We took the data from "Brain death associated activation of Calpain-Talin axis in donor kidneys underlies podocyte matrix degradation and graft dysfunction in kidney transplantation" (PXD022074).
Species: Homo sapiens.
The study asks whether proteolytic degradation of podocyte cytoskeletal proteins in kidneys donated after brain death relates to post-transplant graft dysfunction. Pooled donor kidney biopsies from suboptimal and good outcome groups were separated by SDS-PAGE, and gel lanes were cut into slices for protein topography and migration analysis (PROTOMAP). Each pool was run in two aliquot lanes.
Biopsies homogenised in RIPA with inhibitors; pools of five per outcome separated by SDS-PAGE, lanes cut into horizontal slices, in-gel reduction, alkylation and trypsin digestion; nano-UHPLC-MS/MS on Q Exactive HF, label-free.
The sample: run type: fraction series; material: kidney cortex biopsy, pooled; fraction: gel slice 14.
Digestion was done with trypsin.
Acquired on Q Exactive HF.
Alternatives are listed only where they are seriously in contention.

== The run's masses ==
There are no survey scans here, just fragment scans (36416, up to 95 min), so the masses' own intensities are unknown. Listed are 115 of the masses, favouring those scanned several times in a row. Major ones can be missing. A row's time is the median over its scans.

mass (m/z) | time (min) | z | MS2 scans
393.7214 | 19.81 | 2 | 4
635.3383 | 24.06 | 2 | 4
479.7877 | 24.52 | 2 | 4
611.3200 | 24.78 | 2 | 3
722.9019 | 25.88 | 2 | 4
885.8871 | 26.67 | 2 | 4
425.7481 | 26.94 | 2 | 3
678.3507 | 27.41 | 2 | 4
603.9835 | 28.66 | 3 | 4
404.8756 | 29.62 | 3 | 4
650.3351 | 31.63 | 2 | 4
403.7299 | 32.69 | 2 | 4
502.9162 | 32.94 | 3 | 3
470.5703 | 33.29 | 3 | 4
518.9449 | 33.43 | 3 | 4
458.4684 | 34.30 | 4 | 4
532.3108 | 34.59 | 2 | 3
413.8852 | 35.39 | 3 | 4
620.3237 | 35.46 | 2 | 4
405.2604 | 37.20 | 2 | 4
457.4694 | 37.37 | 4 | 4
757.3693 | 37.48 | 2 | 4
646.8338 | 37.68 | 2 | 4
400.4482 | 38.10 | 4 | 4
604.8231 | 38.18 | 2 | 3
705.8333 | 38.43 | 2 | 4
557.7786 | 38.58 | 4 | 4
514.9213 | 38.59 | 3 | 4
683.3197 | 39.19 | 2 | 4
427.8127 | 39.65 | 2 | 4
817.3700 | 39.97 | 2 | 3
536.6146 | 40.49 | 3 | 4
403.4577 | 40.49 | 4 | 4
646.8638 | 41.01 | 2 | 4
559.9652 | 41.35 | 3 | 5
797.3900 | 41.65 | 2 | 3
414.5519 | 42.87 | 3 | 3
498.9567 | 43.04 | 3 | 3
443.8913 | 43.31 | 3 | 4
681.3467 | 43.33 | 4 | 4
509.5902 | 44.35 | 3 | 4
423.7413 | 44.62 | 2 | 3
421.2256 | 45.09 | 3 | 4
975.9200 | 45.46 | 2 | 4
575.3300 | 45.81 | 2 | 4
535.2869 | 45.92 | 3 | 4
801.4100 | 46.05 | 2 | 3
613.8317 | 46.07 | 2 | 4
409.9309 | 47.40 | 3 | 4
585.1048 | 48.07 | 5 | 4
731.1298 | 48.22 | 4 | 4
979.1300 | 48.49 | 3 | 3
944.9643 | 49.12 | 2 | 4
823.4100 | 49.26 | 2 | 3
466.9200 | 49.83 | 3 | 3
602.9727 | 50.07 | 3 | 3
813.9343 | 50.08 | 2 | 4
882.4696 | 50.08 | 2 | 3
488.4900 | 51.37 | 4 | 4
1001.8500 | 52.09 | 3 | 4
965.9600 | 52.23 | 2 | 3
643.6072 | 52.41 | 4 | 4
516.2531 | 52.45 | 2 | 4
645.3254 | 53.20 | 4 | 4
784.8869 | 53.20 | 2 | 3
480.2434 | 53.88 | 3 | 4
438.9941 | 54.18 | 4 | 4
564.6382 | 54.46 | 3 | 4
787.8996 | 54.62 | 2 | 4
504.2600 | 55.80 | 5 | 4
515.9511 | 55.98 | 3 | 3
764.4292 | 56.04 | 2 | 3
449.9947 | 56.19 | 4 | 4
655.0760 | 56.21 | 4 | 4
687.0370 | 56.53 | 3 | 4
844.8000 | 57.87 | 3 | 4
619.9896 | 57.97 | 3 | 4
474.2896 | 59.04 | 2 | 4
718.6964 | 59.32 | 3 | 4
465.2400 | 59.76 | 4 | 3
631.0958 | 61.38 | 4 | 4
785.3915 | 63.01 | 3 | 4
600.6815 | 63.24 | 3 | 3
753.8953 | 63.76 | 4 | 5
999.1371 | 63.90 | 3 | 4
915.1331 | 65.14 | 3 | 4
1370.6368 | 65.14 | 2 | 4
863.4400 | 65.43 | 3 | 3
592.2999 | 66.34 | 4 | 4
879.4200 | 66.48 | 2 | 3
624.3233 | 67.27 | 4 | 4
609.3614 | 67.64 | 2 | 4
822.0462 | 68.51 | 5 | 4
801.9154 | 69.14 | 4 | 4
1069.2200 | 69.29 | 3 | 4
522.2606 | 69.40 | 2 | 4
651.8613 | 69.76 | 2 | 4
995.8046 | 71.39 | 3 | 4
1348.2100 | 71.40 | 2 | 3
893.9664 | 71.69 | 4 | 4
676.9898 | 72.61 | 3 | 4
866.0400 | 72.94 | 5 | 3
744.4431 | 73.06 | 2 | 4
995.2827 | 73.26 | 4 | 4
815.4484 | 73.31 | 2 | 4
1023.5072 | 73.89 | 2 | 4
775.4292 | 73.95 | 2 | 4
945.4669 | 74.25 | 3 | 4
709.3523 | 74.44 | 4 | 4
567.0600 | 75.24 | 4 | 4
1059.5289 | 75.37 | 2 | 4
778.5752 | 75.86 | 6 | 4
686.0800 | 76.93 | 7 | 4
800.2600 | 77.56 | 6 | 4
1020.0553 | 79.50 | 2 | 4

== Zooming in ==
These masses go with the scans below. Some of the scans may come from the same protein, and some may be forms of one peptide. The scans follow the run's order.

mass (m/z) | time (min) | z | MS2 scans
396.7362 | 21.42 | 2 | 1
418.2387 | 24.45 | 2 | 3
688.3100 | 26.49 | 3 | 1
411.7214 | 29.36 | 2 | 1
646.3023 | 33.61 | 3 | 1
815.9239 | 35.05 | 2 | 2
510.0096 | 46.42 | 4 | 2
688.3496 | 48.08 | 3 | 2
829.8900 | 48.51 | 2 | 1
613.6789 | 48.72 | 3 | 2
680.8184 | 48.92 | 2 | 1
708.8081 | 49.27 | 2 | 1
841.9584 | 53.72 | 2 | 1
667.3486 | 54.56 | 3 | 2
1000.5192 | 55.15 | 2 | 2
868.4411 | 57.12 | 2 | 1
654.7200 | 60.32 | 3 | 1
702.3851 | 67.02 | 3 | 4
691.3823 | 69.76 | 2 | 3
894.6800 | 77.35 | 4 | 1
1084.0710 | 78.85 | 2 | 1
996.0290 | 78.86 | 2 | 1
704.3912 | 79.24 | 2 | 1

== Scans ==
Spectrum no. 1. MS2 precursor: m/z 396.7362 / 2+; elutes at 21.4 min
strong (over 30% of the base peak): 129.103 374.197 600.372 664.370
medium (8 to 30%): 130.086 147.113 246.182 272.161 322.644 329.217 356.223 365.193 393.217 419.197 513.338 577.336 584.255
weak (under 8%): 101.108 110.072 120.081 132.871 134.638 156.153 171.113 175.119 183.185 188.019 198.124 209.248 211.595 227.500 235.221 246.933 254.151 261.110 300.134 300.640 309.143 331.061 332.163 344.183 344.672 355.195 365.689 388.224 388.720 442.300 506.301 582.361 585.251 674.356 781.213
Fragment assignments: 147.113 [y1+]; 246.182 [y2+]; 393.217 [y3+]; 506.301 [y4+]; 577.336 [y5+]; 664.370 [y6+]; 129.103 [y1-H2O+]; 130.086 [y1-NH3+]; 329.217 [y3-CH4SO+]; 442.300 [y4-CH4SO+]; 513.338 [y5-CH4SO+]; 600.372 [y6-CH4SO+]; 198.124 [b2-H2O+]; 582.361 [b6-CH4SO+]; 101.108 [a1+]; 388.224 [precursor-NH3++]; 254.151 [internal-SAI-H2O]; 272.161 [internal-SAI]; 332.163 [internal-AIM[Oxidation]]; 419.197 [internal-SAIM[Oxidation]]
Top candidate: KSAIM[Oxidation]VK
Match probability: 99%

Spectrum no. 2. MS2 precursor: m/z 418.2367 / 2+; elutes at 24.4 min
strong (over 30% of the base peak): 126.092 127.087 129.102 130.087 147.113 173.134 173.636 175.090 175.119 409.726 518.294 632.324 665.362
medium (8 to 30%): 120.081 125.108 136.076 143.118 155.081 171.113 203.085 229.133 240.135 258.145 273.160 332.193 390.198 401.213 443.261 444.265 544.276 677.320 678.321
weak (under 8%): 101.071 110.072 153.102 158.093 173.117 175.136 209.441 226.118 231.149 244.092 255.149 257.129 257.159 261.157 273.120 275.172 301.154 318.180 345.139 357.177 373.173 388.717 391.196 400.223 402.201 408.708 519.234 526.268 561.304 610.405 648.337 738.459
Fragment assignments: 147.113 [y1+]; 275.172 [y2+]; 332.193 [y3+]; 518.294 [y5+]; 665.362 [y6+]; 171.113 [b1+]; 318.180 [b2+]; 561.304 [b5+]; 129.102 [y1-H2O+]; 130.087 [y1-NH3+]; 257.159 [y2-H2O+]; 258.145 [y2-NH3+]; 401.213 [y4-H2O+]; 402.201 [y4-NH3+]; 648.337 [y6-NH3+]; 301.154 [b2-NH3+]; 400.223 [b3-NH3+]; 544.276 [b5-NH3+]; 143.118 [a1+]; 409.726 [precursor-NH3++]; 273.120 [internal-SGQ]; 391.196 [internal-FVSG]; 101.071 [immonium Q]; 120.081 [immonium F]
Top candidate: [Acetyl]-KFVSGQK
Match probability: 90%

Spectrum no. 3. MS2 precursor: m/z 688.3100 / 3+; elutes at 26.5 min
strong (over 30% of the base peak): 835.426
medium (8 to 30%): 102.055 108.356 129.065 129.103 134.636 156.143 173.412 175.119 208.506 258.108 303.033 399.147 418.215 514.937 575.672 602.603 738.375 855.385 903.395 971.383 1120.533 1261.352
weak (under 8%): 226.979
Fragment assignments: 175.119 [y1+]; 738.375 [y7+]; 835.426 [y8+]; 418.215 [y8++]; 903.395 [y17++]; 129.065 [b2+]; 258.108 [b3+]; 971.383 [b10+]; 399.147 [internal-GEPD]; 102.055 [immonium E]
Top candidate: AGEPDGESLDEQPSSSSSKR
Match probability: 90%

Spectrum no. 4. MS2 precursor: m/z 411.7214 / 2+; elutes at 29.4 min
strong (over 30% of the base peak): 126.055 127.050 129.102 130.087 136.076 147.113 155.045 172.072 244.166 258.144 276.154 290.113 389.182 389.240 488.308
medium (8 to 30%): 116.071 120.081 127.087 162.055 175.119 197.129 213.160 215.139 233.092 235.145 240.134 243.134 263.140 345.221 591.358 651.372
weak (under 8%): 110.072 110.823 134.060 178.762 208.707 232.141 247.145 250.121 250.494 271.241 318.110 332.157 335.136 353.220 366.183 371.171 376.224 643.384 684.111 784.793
Fragment assignments: 147.113 [y1+]; 276.154 [y2+]; 389.240 [y3+]; 488.308 [y4+]; 651.372 [y5+]; 172.072 [b2+]; 335.136 [b3+]; 129.102 [y1-H2O+]; 130.087 [y1-NH3+]; 258.144 [y2-H2O+]; 155.045 [b2-NH3+]; 318.110 [b3-NH3+]; 213.160 [internal-VL]; 215.139 [internal-LE-CO]; 235.145 [internal-YV-CO]; 243.134 [internal-LE]; 263.140 [internal-YV]; 376.224 [internal-YVL]; 136.076 [immonium Y]
Top candidate: GNYVLEK
Match probability: 99%

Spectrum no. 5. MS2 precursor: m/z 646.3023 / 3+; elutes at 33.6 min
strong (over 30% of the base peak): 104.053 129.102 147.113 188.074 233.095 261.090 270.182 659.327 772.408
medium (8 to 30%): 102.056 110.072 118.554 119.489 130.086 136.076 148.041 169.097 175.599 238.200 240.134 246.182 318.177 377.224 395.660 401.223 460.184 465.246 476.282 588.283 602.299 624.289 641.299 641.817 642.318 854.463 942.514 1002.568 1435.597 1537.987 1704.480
Fragment assignments: 147.113 [y1+]; 318.177 [y3+]; 465.246 [y4+]; 602.299 [y5+]; 659.327 [y6+]; 772.408 [y7+]; 942.514 [y9+]; 261.090 [b2+]; 129.102 [y1-H2O+]; 130.086 [y1-NH3+]; 233.095 [a2+]; 270.182 [internal-VIG]; 460.184 [internal-C[Carbamidomethyl]EAV]; 102.056 [immonium E]; 104.053 [immonium M]; 110.072 [immonium H]
Top candidate: MESTEKC[Carbamidomethyl]EAVIGHFNGK
Match probability: 99%

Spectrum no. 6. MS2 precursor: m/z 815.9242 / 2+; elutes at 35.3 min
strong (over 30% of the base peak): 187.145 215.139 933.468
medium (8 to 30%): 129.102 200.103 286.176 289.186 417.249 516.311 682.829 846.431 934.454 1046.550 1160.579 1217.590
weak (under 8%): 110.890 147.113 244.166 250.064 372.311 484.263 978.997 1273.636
Fragment assignments: 147.113 [y1+]; 289.186 [y3+]; 417.249 [y4+]; 516.311 [y5+]; 846.431 [y8+]; 933.468 [y9+]; 1046.550 [y10+]; 1160.579 [y11+]; 1217.590 [y12+]; 215.139 [b2+]; 286.176 [b3+]; 129.102 [y1-H2O+]; 187.145 [a2+]; 200.103 [internal-AQ]
Top candidate: TIAQGNLSNTDVQAAK
Match probability: 99%

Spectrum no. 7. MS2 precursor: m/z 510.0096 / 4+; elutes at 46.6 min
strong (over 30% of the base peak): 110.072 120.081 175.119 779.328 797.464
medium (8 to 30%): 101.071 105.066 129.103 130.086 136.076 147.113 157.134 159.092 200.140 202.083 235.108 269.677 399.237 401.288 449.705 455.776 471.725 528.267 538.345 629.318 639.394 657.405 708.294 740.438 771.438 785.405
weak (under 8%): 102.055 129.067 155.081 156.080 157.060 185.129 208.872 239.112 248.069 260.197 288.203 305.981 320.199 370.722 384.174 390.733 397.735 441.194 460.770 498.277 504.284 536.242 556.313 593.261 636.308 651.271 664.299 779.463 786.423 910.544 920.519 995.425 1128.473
Fragment assignments: 175.119 [y1+]; 288.203 [y2+]; 401.288 [y3+]; 538.345 [y4+]; 269.677 [y4++]; 639.394 [y5+]; 320.199 [y5++]; 740.438 [y6+]; 370.722 [y6++]; 797.464 [y7+]; 399.237 [y7++]; 910.544 [y8+]; 455.776 [y8++]; 556.313 [y10++]; 129.067 [b2+]; 664.299 [b6+]; 779.328 [b7+]; 779.463 [y7-H2O+]; 504.284 [y9-NH3++]; 995.425 [b9-H2O+]; 101.071 [a2+]; 636.308 [a6+]; 202.083 [internal-SN]; 235.108 [internal-FS]; 239.112 [internal-TH]; 536.242 [internal-SRYE]; 102.055 [immonium E]; 110.072 [immonium H]; 120.081 [immonium F]; 136.076 [immonium Y]
Top candidate: AGSRYEDFSNLGTTHLLR
Match probability: 99%

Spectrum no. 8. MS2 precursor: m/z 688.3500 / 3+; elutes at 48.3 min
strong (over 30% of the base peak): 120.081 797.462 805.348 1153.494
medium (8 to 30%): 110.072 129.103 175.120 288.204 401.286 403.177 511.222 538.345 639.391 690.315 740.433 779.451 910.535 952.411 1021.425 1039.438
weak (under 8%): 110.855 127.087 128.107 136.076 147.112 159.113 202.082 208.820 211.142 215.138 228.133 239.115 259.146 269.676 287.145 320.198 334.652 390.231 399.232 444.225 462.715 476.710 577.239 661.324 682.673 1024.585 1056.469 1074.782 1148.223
Compared with scan 7, the neutral mass is about 26.02 Da heavier. Shared peaks include scan 7's y4+, y4++, y5+, y5++, y6+, y7+, y7++ and y8+. Shifted by that mass: scan 7's b6+ to 690.315, b7+ to 805.348.
Fragment assignments: 175.120 [y1+]; 288.204 [y2+]; 401.286 [y3+]; 538.345 [y4+]; 269.676 [y4++]; 639.391 [y5+]; 320.198 [y5++]; 740.433 [y6+]; 797.462 [y7+]; 399.232 [y7++]; 910.535 [y8+]; 1024.585 [y9+]; 690.315 [b6+]; 805.348 [b7+]; 403.177 [b7++]; 952.411 [b8+]; 476.710 [b8++]; 1039.438 [b9+]; 1153.494 [b10+]; 577.239 [b10++]; 779.451 [y7-H2O+]; 390.231 [y7-H2O++]; 1021.425 [b9-H2O+]; 511.222 [b9-H2O++]; 127.087 [a2+]; 682.673 [precursor-NH3+++]; 202.082 [internal-SN]; 228.133 [internal-NL]; 239.115 [internal-TH]; 110.072 [immonium H]; 120.081 [immonium F]; 136.076 [immonium Y]
Top candidate: [Delta:H(2)C(2)]-AGSRYEDFSNLGTTHLLR
Match probability: 85%

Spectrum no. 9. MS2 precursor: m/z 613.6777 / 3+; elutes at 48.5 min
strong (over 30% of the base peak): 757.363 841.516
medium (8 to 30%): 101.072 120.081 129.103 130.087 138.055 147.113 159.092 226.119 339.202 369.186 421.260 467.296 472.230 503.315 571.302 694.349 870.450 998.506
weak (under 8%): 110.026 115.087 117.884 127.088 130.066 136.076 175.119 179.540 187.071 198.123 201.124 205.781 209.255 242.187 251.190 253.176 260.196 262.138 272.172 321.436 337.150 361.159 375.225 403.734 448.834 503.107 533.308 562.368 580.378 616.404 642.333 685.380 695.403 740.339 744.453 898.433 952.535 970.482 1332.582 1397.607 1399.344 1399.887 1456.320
Fragment assignments: 147.113 [y1+]; 262.138 [y2+]; 375.225 [y3+]; 503.315 [y4+]; 616.404 [y5+]; 744.453 [y6+]; 841.516 [y7+]; 421.260 [y7++]; 472.230 [b3+]; 571.302 [b4+]; 642.333 [b5+]; 757.363 [b6+]; 870.450 [b7+]; 998.506 [b8+]; 129.103 [y1-H2O+]; 130.087 [y1-NH3+]; 952.535 [y8-NH3+]; 740.339 [b6-NH3+]; 187.071 [internal-AD]; 198.123 [internal-QP-CO]; 226.119 [internal-QP]; 242.187 [internal-LK]; 339.202 [internal-LQP]; 467.296 [internal-PQLK]; 580.378 [internal-PQLKI]; 101.072 [immonium Q]; 159.092 [immonium W]
Top candidate: RWEVADLQPQLKIDK
Match probability: 99%

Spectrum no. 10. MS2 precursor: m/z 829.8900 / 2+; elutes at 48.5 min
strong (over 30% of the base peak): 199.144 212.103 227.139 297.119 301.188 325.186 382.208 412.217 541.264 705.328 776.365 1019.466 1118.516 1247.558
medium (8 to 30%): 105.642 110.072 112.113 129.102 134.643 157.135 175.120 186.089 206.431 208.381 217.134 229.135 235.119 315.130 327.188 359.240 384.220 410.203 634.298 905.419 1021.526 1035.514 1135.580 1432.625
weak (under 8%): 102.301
Fragment assignments: 175.120 [y1+]; 359.240 [y3+]; 634.298 [y5+]; 705.328 [y6+]; 776.365 [y7+]; 905.419 [y8+]; 1019.466 [y9+]; 1118.516 [y10+]; 1247.558 [y11+]; 1432.625 [y13+]; 227.139 [b2+]; 412.217 [b4+]; 541.264 [b5+]; 112.113 [a1+]; 199.144 [a2+]; 186.089 [internal-GQ]; 297.119 [internal-GQE-H2O]; 315.130 [internal-GQE]
Top candidate: [Delta:H(2)C(2)]-ISGQEVNEAAC[Carbamidomethyl]DIAR
Match probability: 85%

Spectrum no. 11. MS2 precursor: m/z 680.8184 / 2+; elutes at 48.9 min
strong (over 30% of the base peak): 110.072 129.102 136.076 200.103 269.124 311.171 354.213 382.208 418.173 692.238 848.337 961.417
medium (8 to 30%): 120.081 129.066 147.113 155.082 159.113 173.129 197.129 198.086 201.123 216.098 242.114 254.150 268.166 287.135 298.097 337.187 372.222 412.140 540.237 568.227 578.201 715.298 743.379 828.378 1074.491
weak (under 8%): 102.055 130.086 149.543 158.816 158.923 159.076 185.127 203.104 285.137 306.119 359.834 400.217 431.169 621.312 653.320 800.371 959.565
Fragment assignments: 418.173 [y3+]; 578.201 [y4+]; 692.238 [y5+]; 848.337 [y7+]; 961.417 [y8+]; 1074.491 [y9+]; 129.066 [b2+]; 200.103 [b3+]; 287.135 [b4+]; 400.217 [b5+]; 269.124 [b4-H2O+]; 382.208 [b5-H2O+]; 372.222 [a5+]; 159.076 [internal-AS]; 173.129 [internal-SI-CO]; 198.086 [internal-GAS-H2O]; 201.123 [internal-SI]; 216.098 [internal-GAS]; 298.097 [internal-C[Carbamidomethyl]H]; 412.140 [internal-NC[Carbamidomethyl]H]; 431.169 [internal-GVNC[Carbamidomethyl]]; 110.072 [immonium H]; 120.081 [immonium F]
Top candidate: AGASIIGVNC[Carbamidomethyl]HFD
Match probability: 99%

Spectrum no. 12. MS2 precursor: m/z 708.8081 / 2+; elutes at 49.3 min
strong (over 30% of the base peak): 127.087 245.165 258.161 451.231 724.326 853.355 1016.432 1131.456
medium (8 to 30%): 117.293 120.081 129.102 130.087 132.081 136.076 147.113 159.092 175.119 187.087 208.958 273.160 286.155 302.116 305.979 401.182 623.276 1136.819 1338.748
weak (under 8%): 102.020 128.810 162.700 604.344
Fragment assignments: 175.119 [y1+]; 451.231 [y3+]; 623.276 [y5+]; 724.326 [y6+]; 1016.432 [y8+]; 1131.456 [y9+]; 286.155 [b2+]; 401.182 [b3+]; 258.161 [a2+]; 302.116 [internal-WD]; 120.081 [immonium F]; 136.076 [immonium Y]; 159.092 [immonium W]
Top candidate: VWDYETGDFER
Match probability: 99%

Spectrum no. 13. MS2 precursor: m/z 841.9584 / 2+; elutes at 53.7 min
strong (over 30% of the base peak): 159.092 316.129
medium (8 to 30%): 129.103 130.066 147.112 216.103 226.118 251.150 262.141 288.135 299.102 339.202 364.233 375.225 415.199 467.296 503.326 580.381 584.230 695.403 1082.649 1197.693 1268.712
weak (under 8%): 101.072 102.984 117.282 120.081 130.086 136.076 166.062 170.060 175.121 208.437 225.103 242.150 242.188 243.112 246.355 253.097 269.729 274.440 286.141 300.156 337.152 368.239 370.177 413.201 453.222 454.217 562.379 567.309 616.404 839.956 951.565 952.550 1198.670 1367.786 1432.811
Against scan 9, this peptide measures about 156.11 Da lighter. Recurring here: that scan's y1+, y2+, y3+, y4+ and y5+. Moved by the same mass: that scan's b3+ to 316.129 (b2+ here), b4+ to 415.199 (b3+ here).
Fragment assignments: 147.112 [y1+]; 262.141 [y2+]; 375.225 [y3+]; 503.326 [y4+]; 616.404 [y5+]; 1082.649 [y9+]; 1197.693 [y10+]; 1268.712 [y11+]; 1367.786 [y12+]; 316.129 [b2+]; 415.199 [b3+]; 129.103 [y1-H2O+]; 130.086 [y1-NH3+]; 951.565 [y8-H2O+]; 952.550 [y8-NH3+]; 288.135 [a2+]; 226.118 [internal-QP]; 242.150 [internal-LQ]; 242.188 [internal-LK]; 286.141 [internal-VAD]; 300.156 [internal-EVA]; 339.202 [internal-LQP]; 467.296 [internal-PQLK]; 580.381 [internal-PQLKI]; 101.072 [immonium Q]; 159.092 [immonium W]
Top candidate: WEVADLQPQLKIDK
Match probability: 99%

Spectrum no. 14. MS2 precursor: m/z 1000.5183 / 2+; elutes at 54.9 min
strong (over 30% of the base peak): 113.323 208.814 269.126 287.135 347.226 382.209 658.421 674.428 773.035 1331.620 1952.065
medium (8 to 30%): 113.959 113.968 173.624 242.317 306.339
Fragment assignments: 347.226 [y3+]; 658.421 [y6+]; 1331.620 [y11+]; 287.135 [b4+]; 269.126 [b4-H2O+]; 382.209 [b5-H2O+]
Top candidate: AGASIIGVNC[Carbamidomethyl]HFDPTISLK
Match probability: 60%

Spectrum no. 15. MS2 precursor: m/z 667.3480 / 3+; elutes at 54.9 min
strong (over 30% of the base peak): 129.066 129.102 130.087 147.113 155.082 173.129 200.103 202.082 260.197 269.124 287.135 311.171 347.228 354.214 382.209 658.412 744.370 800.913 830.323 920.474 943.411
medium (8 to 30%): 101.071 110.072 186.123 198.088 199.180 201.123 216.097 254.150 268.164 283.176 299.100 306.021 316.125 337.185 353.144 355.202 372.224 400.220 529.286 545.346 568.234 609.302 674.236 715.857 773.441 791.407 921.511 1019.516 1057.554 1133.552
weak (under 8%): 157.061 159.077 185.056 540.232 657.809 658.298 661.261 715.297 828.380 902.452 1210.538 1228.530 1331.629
Against scan 11, the neutral mass is about 639.40 Da heavier. Shared peaks include that scan's b2+, b3+, b4+ and b5+. Moved by the same mass: scan 11's y3+ to 1057.554 (y9+ here), y5+ to 1331.629 (y11+ here).
Fragment assignments: 147.113 [y1+]; 260.197 [y2+]; 347.228 [y3+]; 658.412 [y6+]; 773.441 [y7+]; 1057.554 [y9+]; 529.286 [y9++]; 609.302 [y10++]; 1331.629 [y11+]; 715.857 [y12++]; 744.370 [y13++]; 800.913 [y14++]; 129.066 [b2+]; 200.103 [b3+]; 287.135 [b4+]; 400.220 [b5+]; 129.102 [y1-H2O+]; 130.087 [y1-NH3+]; 657.809 [y11-NH3++]; 269.124 [b4-H2O+]; 382.209 [b5-H2O+]; 101.071 [a2+]; 372.224 [a5+]; 159.077 [internal-AS]; 173.129 [internal-SI-CO]; 198.088 [internal-GAS-H2O]; 201.123 [internal-SI]; 216.097 [internal-GAS]; 110.072 [immonium H]
Top candidate: AGASIIGVNC[Carbamidomethyl]HFDPTISLK
Match probability: 99%
Another precursor seems to contribute: SNNVEMDWVLK [z=2] - 202.082 [b2+]; 316.125 [b3+]; 545.346 [y4+]; 791.407 [y6+]; 1019.516 [y8+]

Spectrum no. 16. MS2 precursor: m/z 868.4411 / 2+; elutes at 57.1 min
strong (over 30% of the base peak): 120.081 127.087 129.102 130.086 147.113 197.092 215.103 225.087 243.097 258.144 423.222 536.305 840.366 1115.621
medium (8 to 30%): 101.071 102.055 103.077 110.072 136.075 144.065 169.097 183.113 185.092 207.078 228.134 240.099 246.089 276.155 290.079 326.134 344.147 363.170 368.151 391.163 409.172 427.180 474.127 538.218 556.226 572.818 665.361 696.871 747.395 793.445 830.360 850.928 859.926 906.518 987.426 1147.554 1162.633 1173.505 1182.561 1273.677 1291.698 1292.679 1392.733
Fragment assignments: 147.113 [y1+]; 276.155 [y2+]; 423.222 [y3+]; 536.305 [y4+]; 793.445 [y6+]; 1291.698 [y10+]; 1392.733 [y11+]; 696.871 [y11++]; 747.395 [y12++]; 243.097 [b2+]; 344.147 [b3+]; 129.102 [y1-H2O+]; 130.086 [y1-NH3+]; 258.144 [y2-H2O+]; 572.818 [y9-H2O++]; 1273.677 [y10-H2O+]; 225.087 [b2-H2O+]; 326.134 [b3-H2O+]; 427.180 [b4-H2O+]; 556.226 [b5-H2O+]; 1182.561 [b10-H2O+]; 144.065 [a1+]; 215.103 [a2+]; 859.926 [precursor-NH3++]; 101.071 [immonium Q]; 102.055 [immonium E]; 120.081 [immonium F]
Top candidate: [Acetyl]-EATTEQQLKELFEK
Match probability: 80%

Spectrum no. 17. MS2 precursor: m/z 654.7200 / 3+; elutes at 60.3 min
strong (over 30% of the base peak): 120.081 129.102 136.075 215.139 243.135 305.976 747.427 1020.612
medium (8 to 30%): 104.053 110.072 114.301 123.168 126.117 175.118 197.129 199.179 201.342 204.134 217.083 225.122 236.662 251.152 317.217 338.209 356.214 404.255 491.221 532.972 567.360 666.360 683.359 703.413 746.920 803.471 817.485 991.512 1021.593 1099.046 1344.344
Fragment assignments: 204.134 [y2+]; 317.217 [y3+]; 567.360 [y5+]; 1020.612 [y9+]; 703.413 [y13++]; 746.920 [y14++]; 803.471 [y15++]; 243.135 [b2+]; 356.214 [b3+]; 129.102 [y1-H2O+]; 225.122 [b2-H2O+]; 338.209 [b3-H2O+]; 215.139 [a2+]; 251.152 [internal-LH]; 110.072 [immonium H]; 747.427 [y14++ isotope]
Top candidate: ELILSGTLNPIKDLHLGK with an M+1 precursor
Match probability: 90%

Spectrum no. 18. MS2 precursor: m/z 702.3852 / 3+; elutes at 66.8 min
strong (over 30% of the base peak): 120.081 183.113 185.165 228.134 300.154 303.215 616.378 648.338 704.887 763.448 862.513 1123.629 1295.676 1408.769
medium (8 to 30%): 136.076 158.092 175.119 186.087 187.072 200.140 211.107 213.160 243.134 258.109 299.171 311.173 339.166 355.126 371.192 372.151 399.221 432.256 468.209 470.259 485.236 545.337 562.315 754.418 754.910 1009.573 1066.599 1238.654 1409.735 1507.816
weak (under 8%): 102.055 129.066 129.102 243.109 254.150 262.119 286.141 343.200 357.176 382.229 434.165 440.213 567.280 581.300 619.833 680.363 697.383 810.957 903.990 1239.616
Fragment assignments: 175.119 [y1+]; 303.215 [y2+]; 432.256 [y3+]; 545.337 [y4+]; 616.378 [y5+]; 763.448 [y6+]; 382.229 [y6++]; 862.513 [y7+]; 1009.573 [y8+]; 1066.599 [y9+]; 1123.629 [y10+]; 562.315 [y10++]; 1238.654 [y11+]; 619.833 [y11++]; 1295.676 [y12+]; 648.338 [y12++]; 1408.769 [y13+]; 704.887 [y13++]; 1507.816 [y14+]; 754.418 [y14++]; 810.957 [y15++]; 903.990 [y17++]; 228.134 [b2+]; 299.171 [b3+]; 485.236 [b5+]; 697.383 [b7+]; 158.092 [y1-NH3+]; 211.107 [b2-NH3+]; 339.166 [b4-NH3+]; 468.209 [b5-NH3+]; 581.300 [b6-NH3+]; 680.363 [b7-NH3+]; 200.140 [a2+]; 129.066 [internal-AG]; 185.165 [internal-IV-CO]; 186.087 [internal-NA]; 187.072 [internal-GE]; 213.160 [internal-IV]; 243.109 [internal-NAG]; 243.134 [internal-EI]; 258.109 [internal-AGE]; 262.119 [internal-GGF]; 286.141 [internal-IGD]; 300.154 [internal-GEI]; 371.192 [internal-AGEI]; 372.151 [internal-NAGE]; 399.221 [internal-GEIV]; 102.055 [immonium E]; 120.081 [immonium F]
Top candidate: LNAGEIVIGDGGFVFALEKR
Match probability: 99%

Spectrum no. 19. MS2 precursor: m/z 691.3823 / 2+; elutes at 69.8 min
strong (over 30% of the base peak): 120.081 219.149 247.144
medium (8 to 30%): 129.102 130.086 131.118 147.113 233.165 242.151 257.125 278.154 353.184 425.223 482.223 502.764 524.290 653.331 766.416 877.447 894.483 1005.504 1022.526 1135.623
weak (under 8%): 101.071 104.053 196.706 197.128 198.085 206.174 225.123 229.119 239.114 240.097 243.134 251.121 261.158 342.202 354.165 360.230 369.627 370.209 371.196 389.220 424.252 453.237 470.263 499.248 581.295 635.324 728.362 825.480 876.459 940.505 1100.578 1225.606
Fragment assignments: 147.113 [y1+]; 278.154 [y2+]; 425.223 [y3+]; 524.290 [y4+]; 653.331 [y5+]; 766.416 [y6+]; 894.483 [y7+]; 1022.526 [y8+]; 1135.623 [y9+]; 247.144 [b2+]; 360.230 [b3+]; 129.102 [y1-H2O+]; 130.086 [y1-NH3+]; 635.324 [y5-H2O+]; 876.459 [y7-H2O+]; 877.447 [y7-NH3+]; 1005.504 [y8-NH3+]; 502.764 [y8-H2O++]; 940.505 [b8-NH3+]; 219.149 [a2+]; 225.123 [internal-LE-H2O]; 229.119 [internal-EV]; 233.165 [internal-FL-CO]; 242.151 [internal-LQ]; 243.134 [internal-LE]; 257.125 [internal-QQ]; 261.158 [internal-FL]; 342.202 [internal-LEV]; 370.209 [internal-LQQ]; 389.220 [internal-FLQ]; 470.263 [internal-QLEV]; 499.248 [internal-QQLE]; 101.071 [immonium Q]; 104.053 [immonium M]; 120.081 [immonium F]
Top candidate: VFLQQLEVFMK
Match probability: 99%

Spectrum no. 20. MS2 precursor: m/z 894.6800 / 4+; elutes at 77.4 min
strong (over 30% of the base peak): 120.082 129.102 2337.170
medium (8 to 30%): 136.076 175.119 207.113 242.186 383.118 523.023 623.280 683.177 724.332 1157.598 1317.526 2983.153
Fragment assignments: 175.119 [y1+]; 623.280 [y5+]; 724.332 [y6+]; 1317.526 [y10+]; 1157.598 [b10+]; 120.082 [immonium F]; 136.076 [immonium Y]
Top candidate: VIFHPVFSVMVSASEDATIKVWDYETGDFER with an M+1 precursor
Match probability: 60%

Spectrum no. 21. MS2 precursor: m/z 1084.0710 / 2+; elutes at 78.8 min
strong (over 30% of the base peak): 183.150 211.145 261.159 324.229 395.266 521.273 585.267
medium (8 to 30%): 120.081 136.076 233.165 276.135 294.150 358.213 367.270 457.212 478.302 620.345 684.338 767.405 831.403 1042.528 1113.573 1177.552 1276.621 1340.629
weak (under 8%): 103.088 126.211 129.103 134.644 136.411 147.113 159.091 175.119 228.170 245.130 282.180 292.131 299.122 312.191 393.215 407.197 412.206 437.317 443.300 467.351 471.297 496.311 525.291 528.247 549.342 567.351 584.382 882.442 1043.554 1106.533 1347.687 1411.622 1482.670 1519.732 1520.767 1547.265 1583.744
Fragment assignments: 147.113 [y1+]; 294.150 [y2+]; 457.212 [y3+]; 528.247 [y4+]; 585.267 [y5+]; 684.338 [y6+]; 831.403 [y7+]; 1106.533 [y9+]; 1177.552 [y10+]; 1340.629 [y11+]; 1583.744 [y14+]; 261.159 [b2+]; 358.213 [b3+]; 471.297 [b4+]; 584.382 [b5+]; 129.103 [y1-H2O+]; 276.135 [y2-H2O+]; 393.215 [y3-CH4SO+]; 521.273 [y5-CH4SO+]; 767.405 [y7-CH4SO+]; 1042.528 [y9-CH4SO+]; 1113.573 [y10-CH4SO+]; 233.165 [a2+]; 443.300 [a4+]; 292.131 [internal-GAY]; 324.229 [internal-PLL]; 395.266 [internal-PLLA]; 496.311 [internal-PLLAT]; 567.351 [internal-PLLATA]; 120.081 [immonium F]; 136.076 [immonium Y]
Top candidate: LFPLLATAYAFQFVGAYM[Oxidation]K
Match probability: 99%

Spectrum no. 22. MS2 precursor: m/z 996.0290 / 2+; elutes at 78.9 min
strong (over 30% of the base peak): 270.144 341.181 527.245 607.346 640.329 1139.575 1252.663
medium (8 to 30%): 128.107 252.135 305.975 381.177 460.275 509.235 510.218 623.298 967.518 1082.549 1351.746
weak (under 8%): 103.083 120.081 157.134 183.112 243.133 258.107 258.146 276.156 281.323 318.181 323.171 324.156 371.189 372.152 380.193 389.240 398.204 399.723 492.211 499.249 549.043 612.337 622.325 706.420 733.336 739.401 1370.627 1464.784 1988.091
Fragment assignments: 276.156 [y2+]; 389.240 [y3+]; 460.275 [y4+]; 607.346 [y5+]; 706.420 [y6+]; 967.518 [y9+]; 1082.549 [y10+]; 1139.575 [y11+]; 1252.663 [y12+]; 1351.746 [y13+]; 1464.784 [y14+]; 270.144 [b2+]; 341.181 [b3+]; 398.204 [b4+]; 527.245 [b5+]; 640.329 [b6+]; 739.401 [b7+]; 258.146 [y2-H2O+]; 252.135 [b2-H2O+]; 323.171 [b3-H2O+]; 324.156 [b3-NH3+]; 380.193 [b4-H2O+]; 381.177 [b4-NH3+]; 509.235 [b5-H2O+]; 510.218 [b5-NH3+]; 622.325 [b6-H2O+]; 623.298 [b6-NH3+]; 128.107 [a1+]; 499.249 [a5+]; 612.337 [a6+]; 243.133 [internal-EI]; 258.107 [internal-AGE]; 318.181 [internal-VFA]; 372.152 [internal-NAGE]; 120.081 [immonium F]
Top candidate: [Acetyl]-LNAGEIVIGDGGFVFALEK
Match probability: 45%

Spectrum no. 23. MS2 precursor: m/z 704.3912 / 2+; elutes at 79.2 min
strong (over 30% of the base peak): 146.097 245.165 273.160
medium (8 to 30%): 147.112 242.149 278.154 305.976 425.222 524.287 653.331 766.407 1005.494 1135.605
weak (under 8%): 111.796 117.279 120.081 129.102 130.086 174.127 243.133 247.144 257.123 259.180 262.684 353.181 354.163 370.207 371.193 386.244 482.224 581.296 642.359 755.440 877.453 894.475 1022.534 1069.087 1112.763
Relative to scan 19, this peptide measures about 26.02 Da heavier. Recurring here: scan 19's y2+, y3+, y4+, y5+, y6+, y7+, y8+ and y9+. Shifted by that mass: that scan's b2+ to 273.160, b3+ to 386.244.
Fragment assignments: 147.112 [y1+]; 278.154 [y2+]; 425.222 [y3+]; 524.287 [y4+]; 653.331 [y5+]; 766.407 [y6+]; 894.475 [y7+]; 1022.534 [y8+]; 1135.605 [y9+]; 273.160 [b2+]; 386.244 [b3+]; 642.359 [b5+]; 755.440 [b6+]; 129.102 [y1-H2O+]; 130.086 [y1-NH3+]; 877.453 [y7-NH3+]; 1005.494 [y8-NH3+]; 245.165 [a2+]; 242.149 [internal-LQ]; 243.133 [internal-LE]; 247.144 [internal-VF]; 257.123 [internal-QQ]; 353.181 [internal-QLE-H2O]; 370.207 [internal-LQQ]; 371.193 [internal-QLE]; 120.081 [immonium F]
Top candidate: [Delta:H(2)C(2)]-VFLQQLEVFMK
Match probability: 85%

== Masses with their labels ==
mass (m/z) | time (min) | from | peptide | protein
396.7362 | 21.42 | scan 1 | KSAIM[Oxidation]VK | ACOX1
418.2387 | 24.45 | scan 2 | [Acetyl]-KFVSGQK | UQCRC2
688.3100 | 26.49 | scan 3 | AGEPDGESLDEQPSSSSSKR | CDC42EP4
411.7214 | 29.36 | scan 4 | GNYVLEK | BHMT
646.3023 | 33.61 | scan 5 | MESTEKC[Carbamidomethyl]EAVIGHFNGK | RBMS1
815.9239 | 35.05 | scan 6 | TIAQGNLSNTDVQAAK | UQCRC2
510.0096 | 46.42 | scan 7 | AGSRYEDFSNLGTTHLLR | UQCRC2
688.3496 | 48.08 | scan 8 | [Delta:H(2)C(2)]-AGSRYEDFSNLGTTHLLR | UQCRC2
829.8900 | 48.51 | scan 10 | [Delta:H(2)C(2)]-ISGQEVNEAAC[Carbamidomethyl]DIAR | BHMT
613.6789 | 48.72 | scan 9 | RWEVADLQPQLKIDK | UQCRC2
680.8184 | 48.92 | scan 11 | AGASIIGVNC[Carbamidomethyl]HFD | BHMT
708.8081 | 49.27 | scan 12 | VWDYETGDFER | PAFAH1B1
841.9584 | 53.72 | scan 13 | WEVADLQPQLKIDK | UQCRC2
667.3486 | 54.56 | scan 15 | AGASIIGVNC[Carbamidomethyl]HFDPTISLK | BHMT
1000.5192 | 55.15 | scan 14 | AGASIIGVNC[Carbamidomethyl]HFDPTISLK (uncertain) | BHMT, if the peptide is right
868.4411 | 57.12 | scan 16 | [Acetyl]-EATTEQQLKELFEK (uncertain) | BHMT, if the peptide is right
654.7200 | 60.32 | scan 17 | ELILSGTLNPIKDLHLGK with an M+1 precursor | PTAR1
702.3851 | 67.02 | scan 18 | LNAGEIVIGDGGFVFALEKR | BHMT
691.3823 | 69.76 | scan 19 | VFLQQLEVFMK | BHMT
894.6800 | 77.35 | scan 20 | VIFHPVFSVMVSASEDATIKVWDYETGDFER with an M+1 precursor (uncertain) | PAFAH1B1, if the peptide is right
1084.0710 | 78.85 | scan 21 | LFPLLATAYAFQFVGAYM[Oxidation]K | ACOX1
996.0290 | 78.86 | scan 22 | [Acetyl]-LNAGEIVIGDGGFVFALEK (only a guess) | BHMT, if the peptide is right
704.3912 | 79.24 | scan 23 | [Delta:H(2)C(2)]-VFLQQLEVFMK | BHMT

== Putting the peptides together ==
- Scans 1 and 21: 2 peptides of Peroxisomal acyl-coenzyme A oxidase 1 (ACOX1, Q15067). These scans cover residues 66-72 and 331-349 of its 660 residues.
- Scans 2, 6, 7, 8, 9 and 13: 5 peptides of Cytochrome b-c1 complex subunit 2, mitochondrial (UQCRC2, P22695). These scans cover residues 67-84, 148-162, 360-375 and 430-436 of its 453 residues.
- Scans 4, 10, 11, 15, 18, 19 and 23: 6 peptides of Betaine--homocysteine S-methyltransferase 1 (BHMT, Q93088). These scans cover residues 17-36, 87-108, 140-150 and 208-226 of its 406 residues. Scans 14, 16 and 22 may belong here too.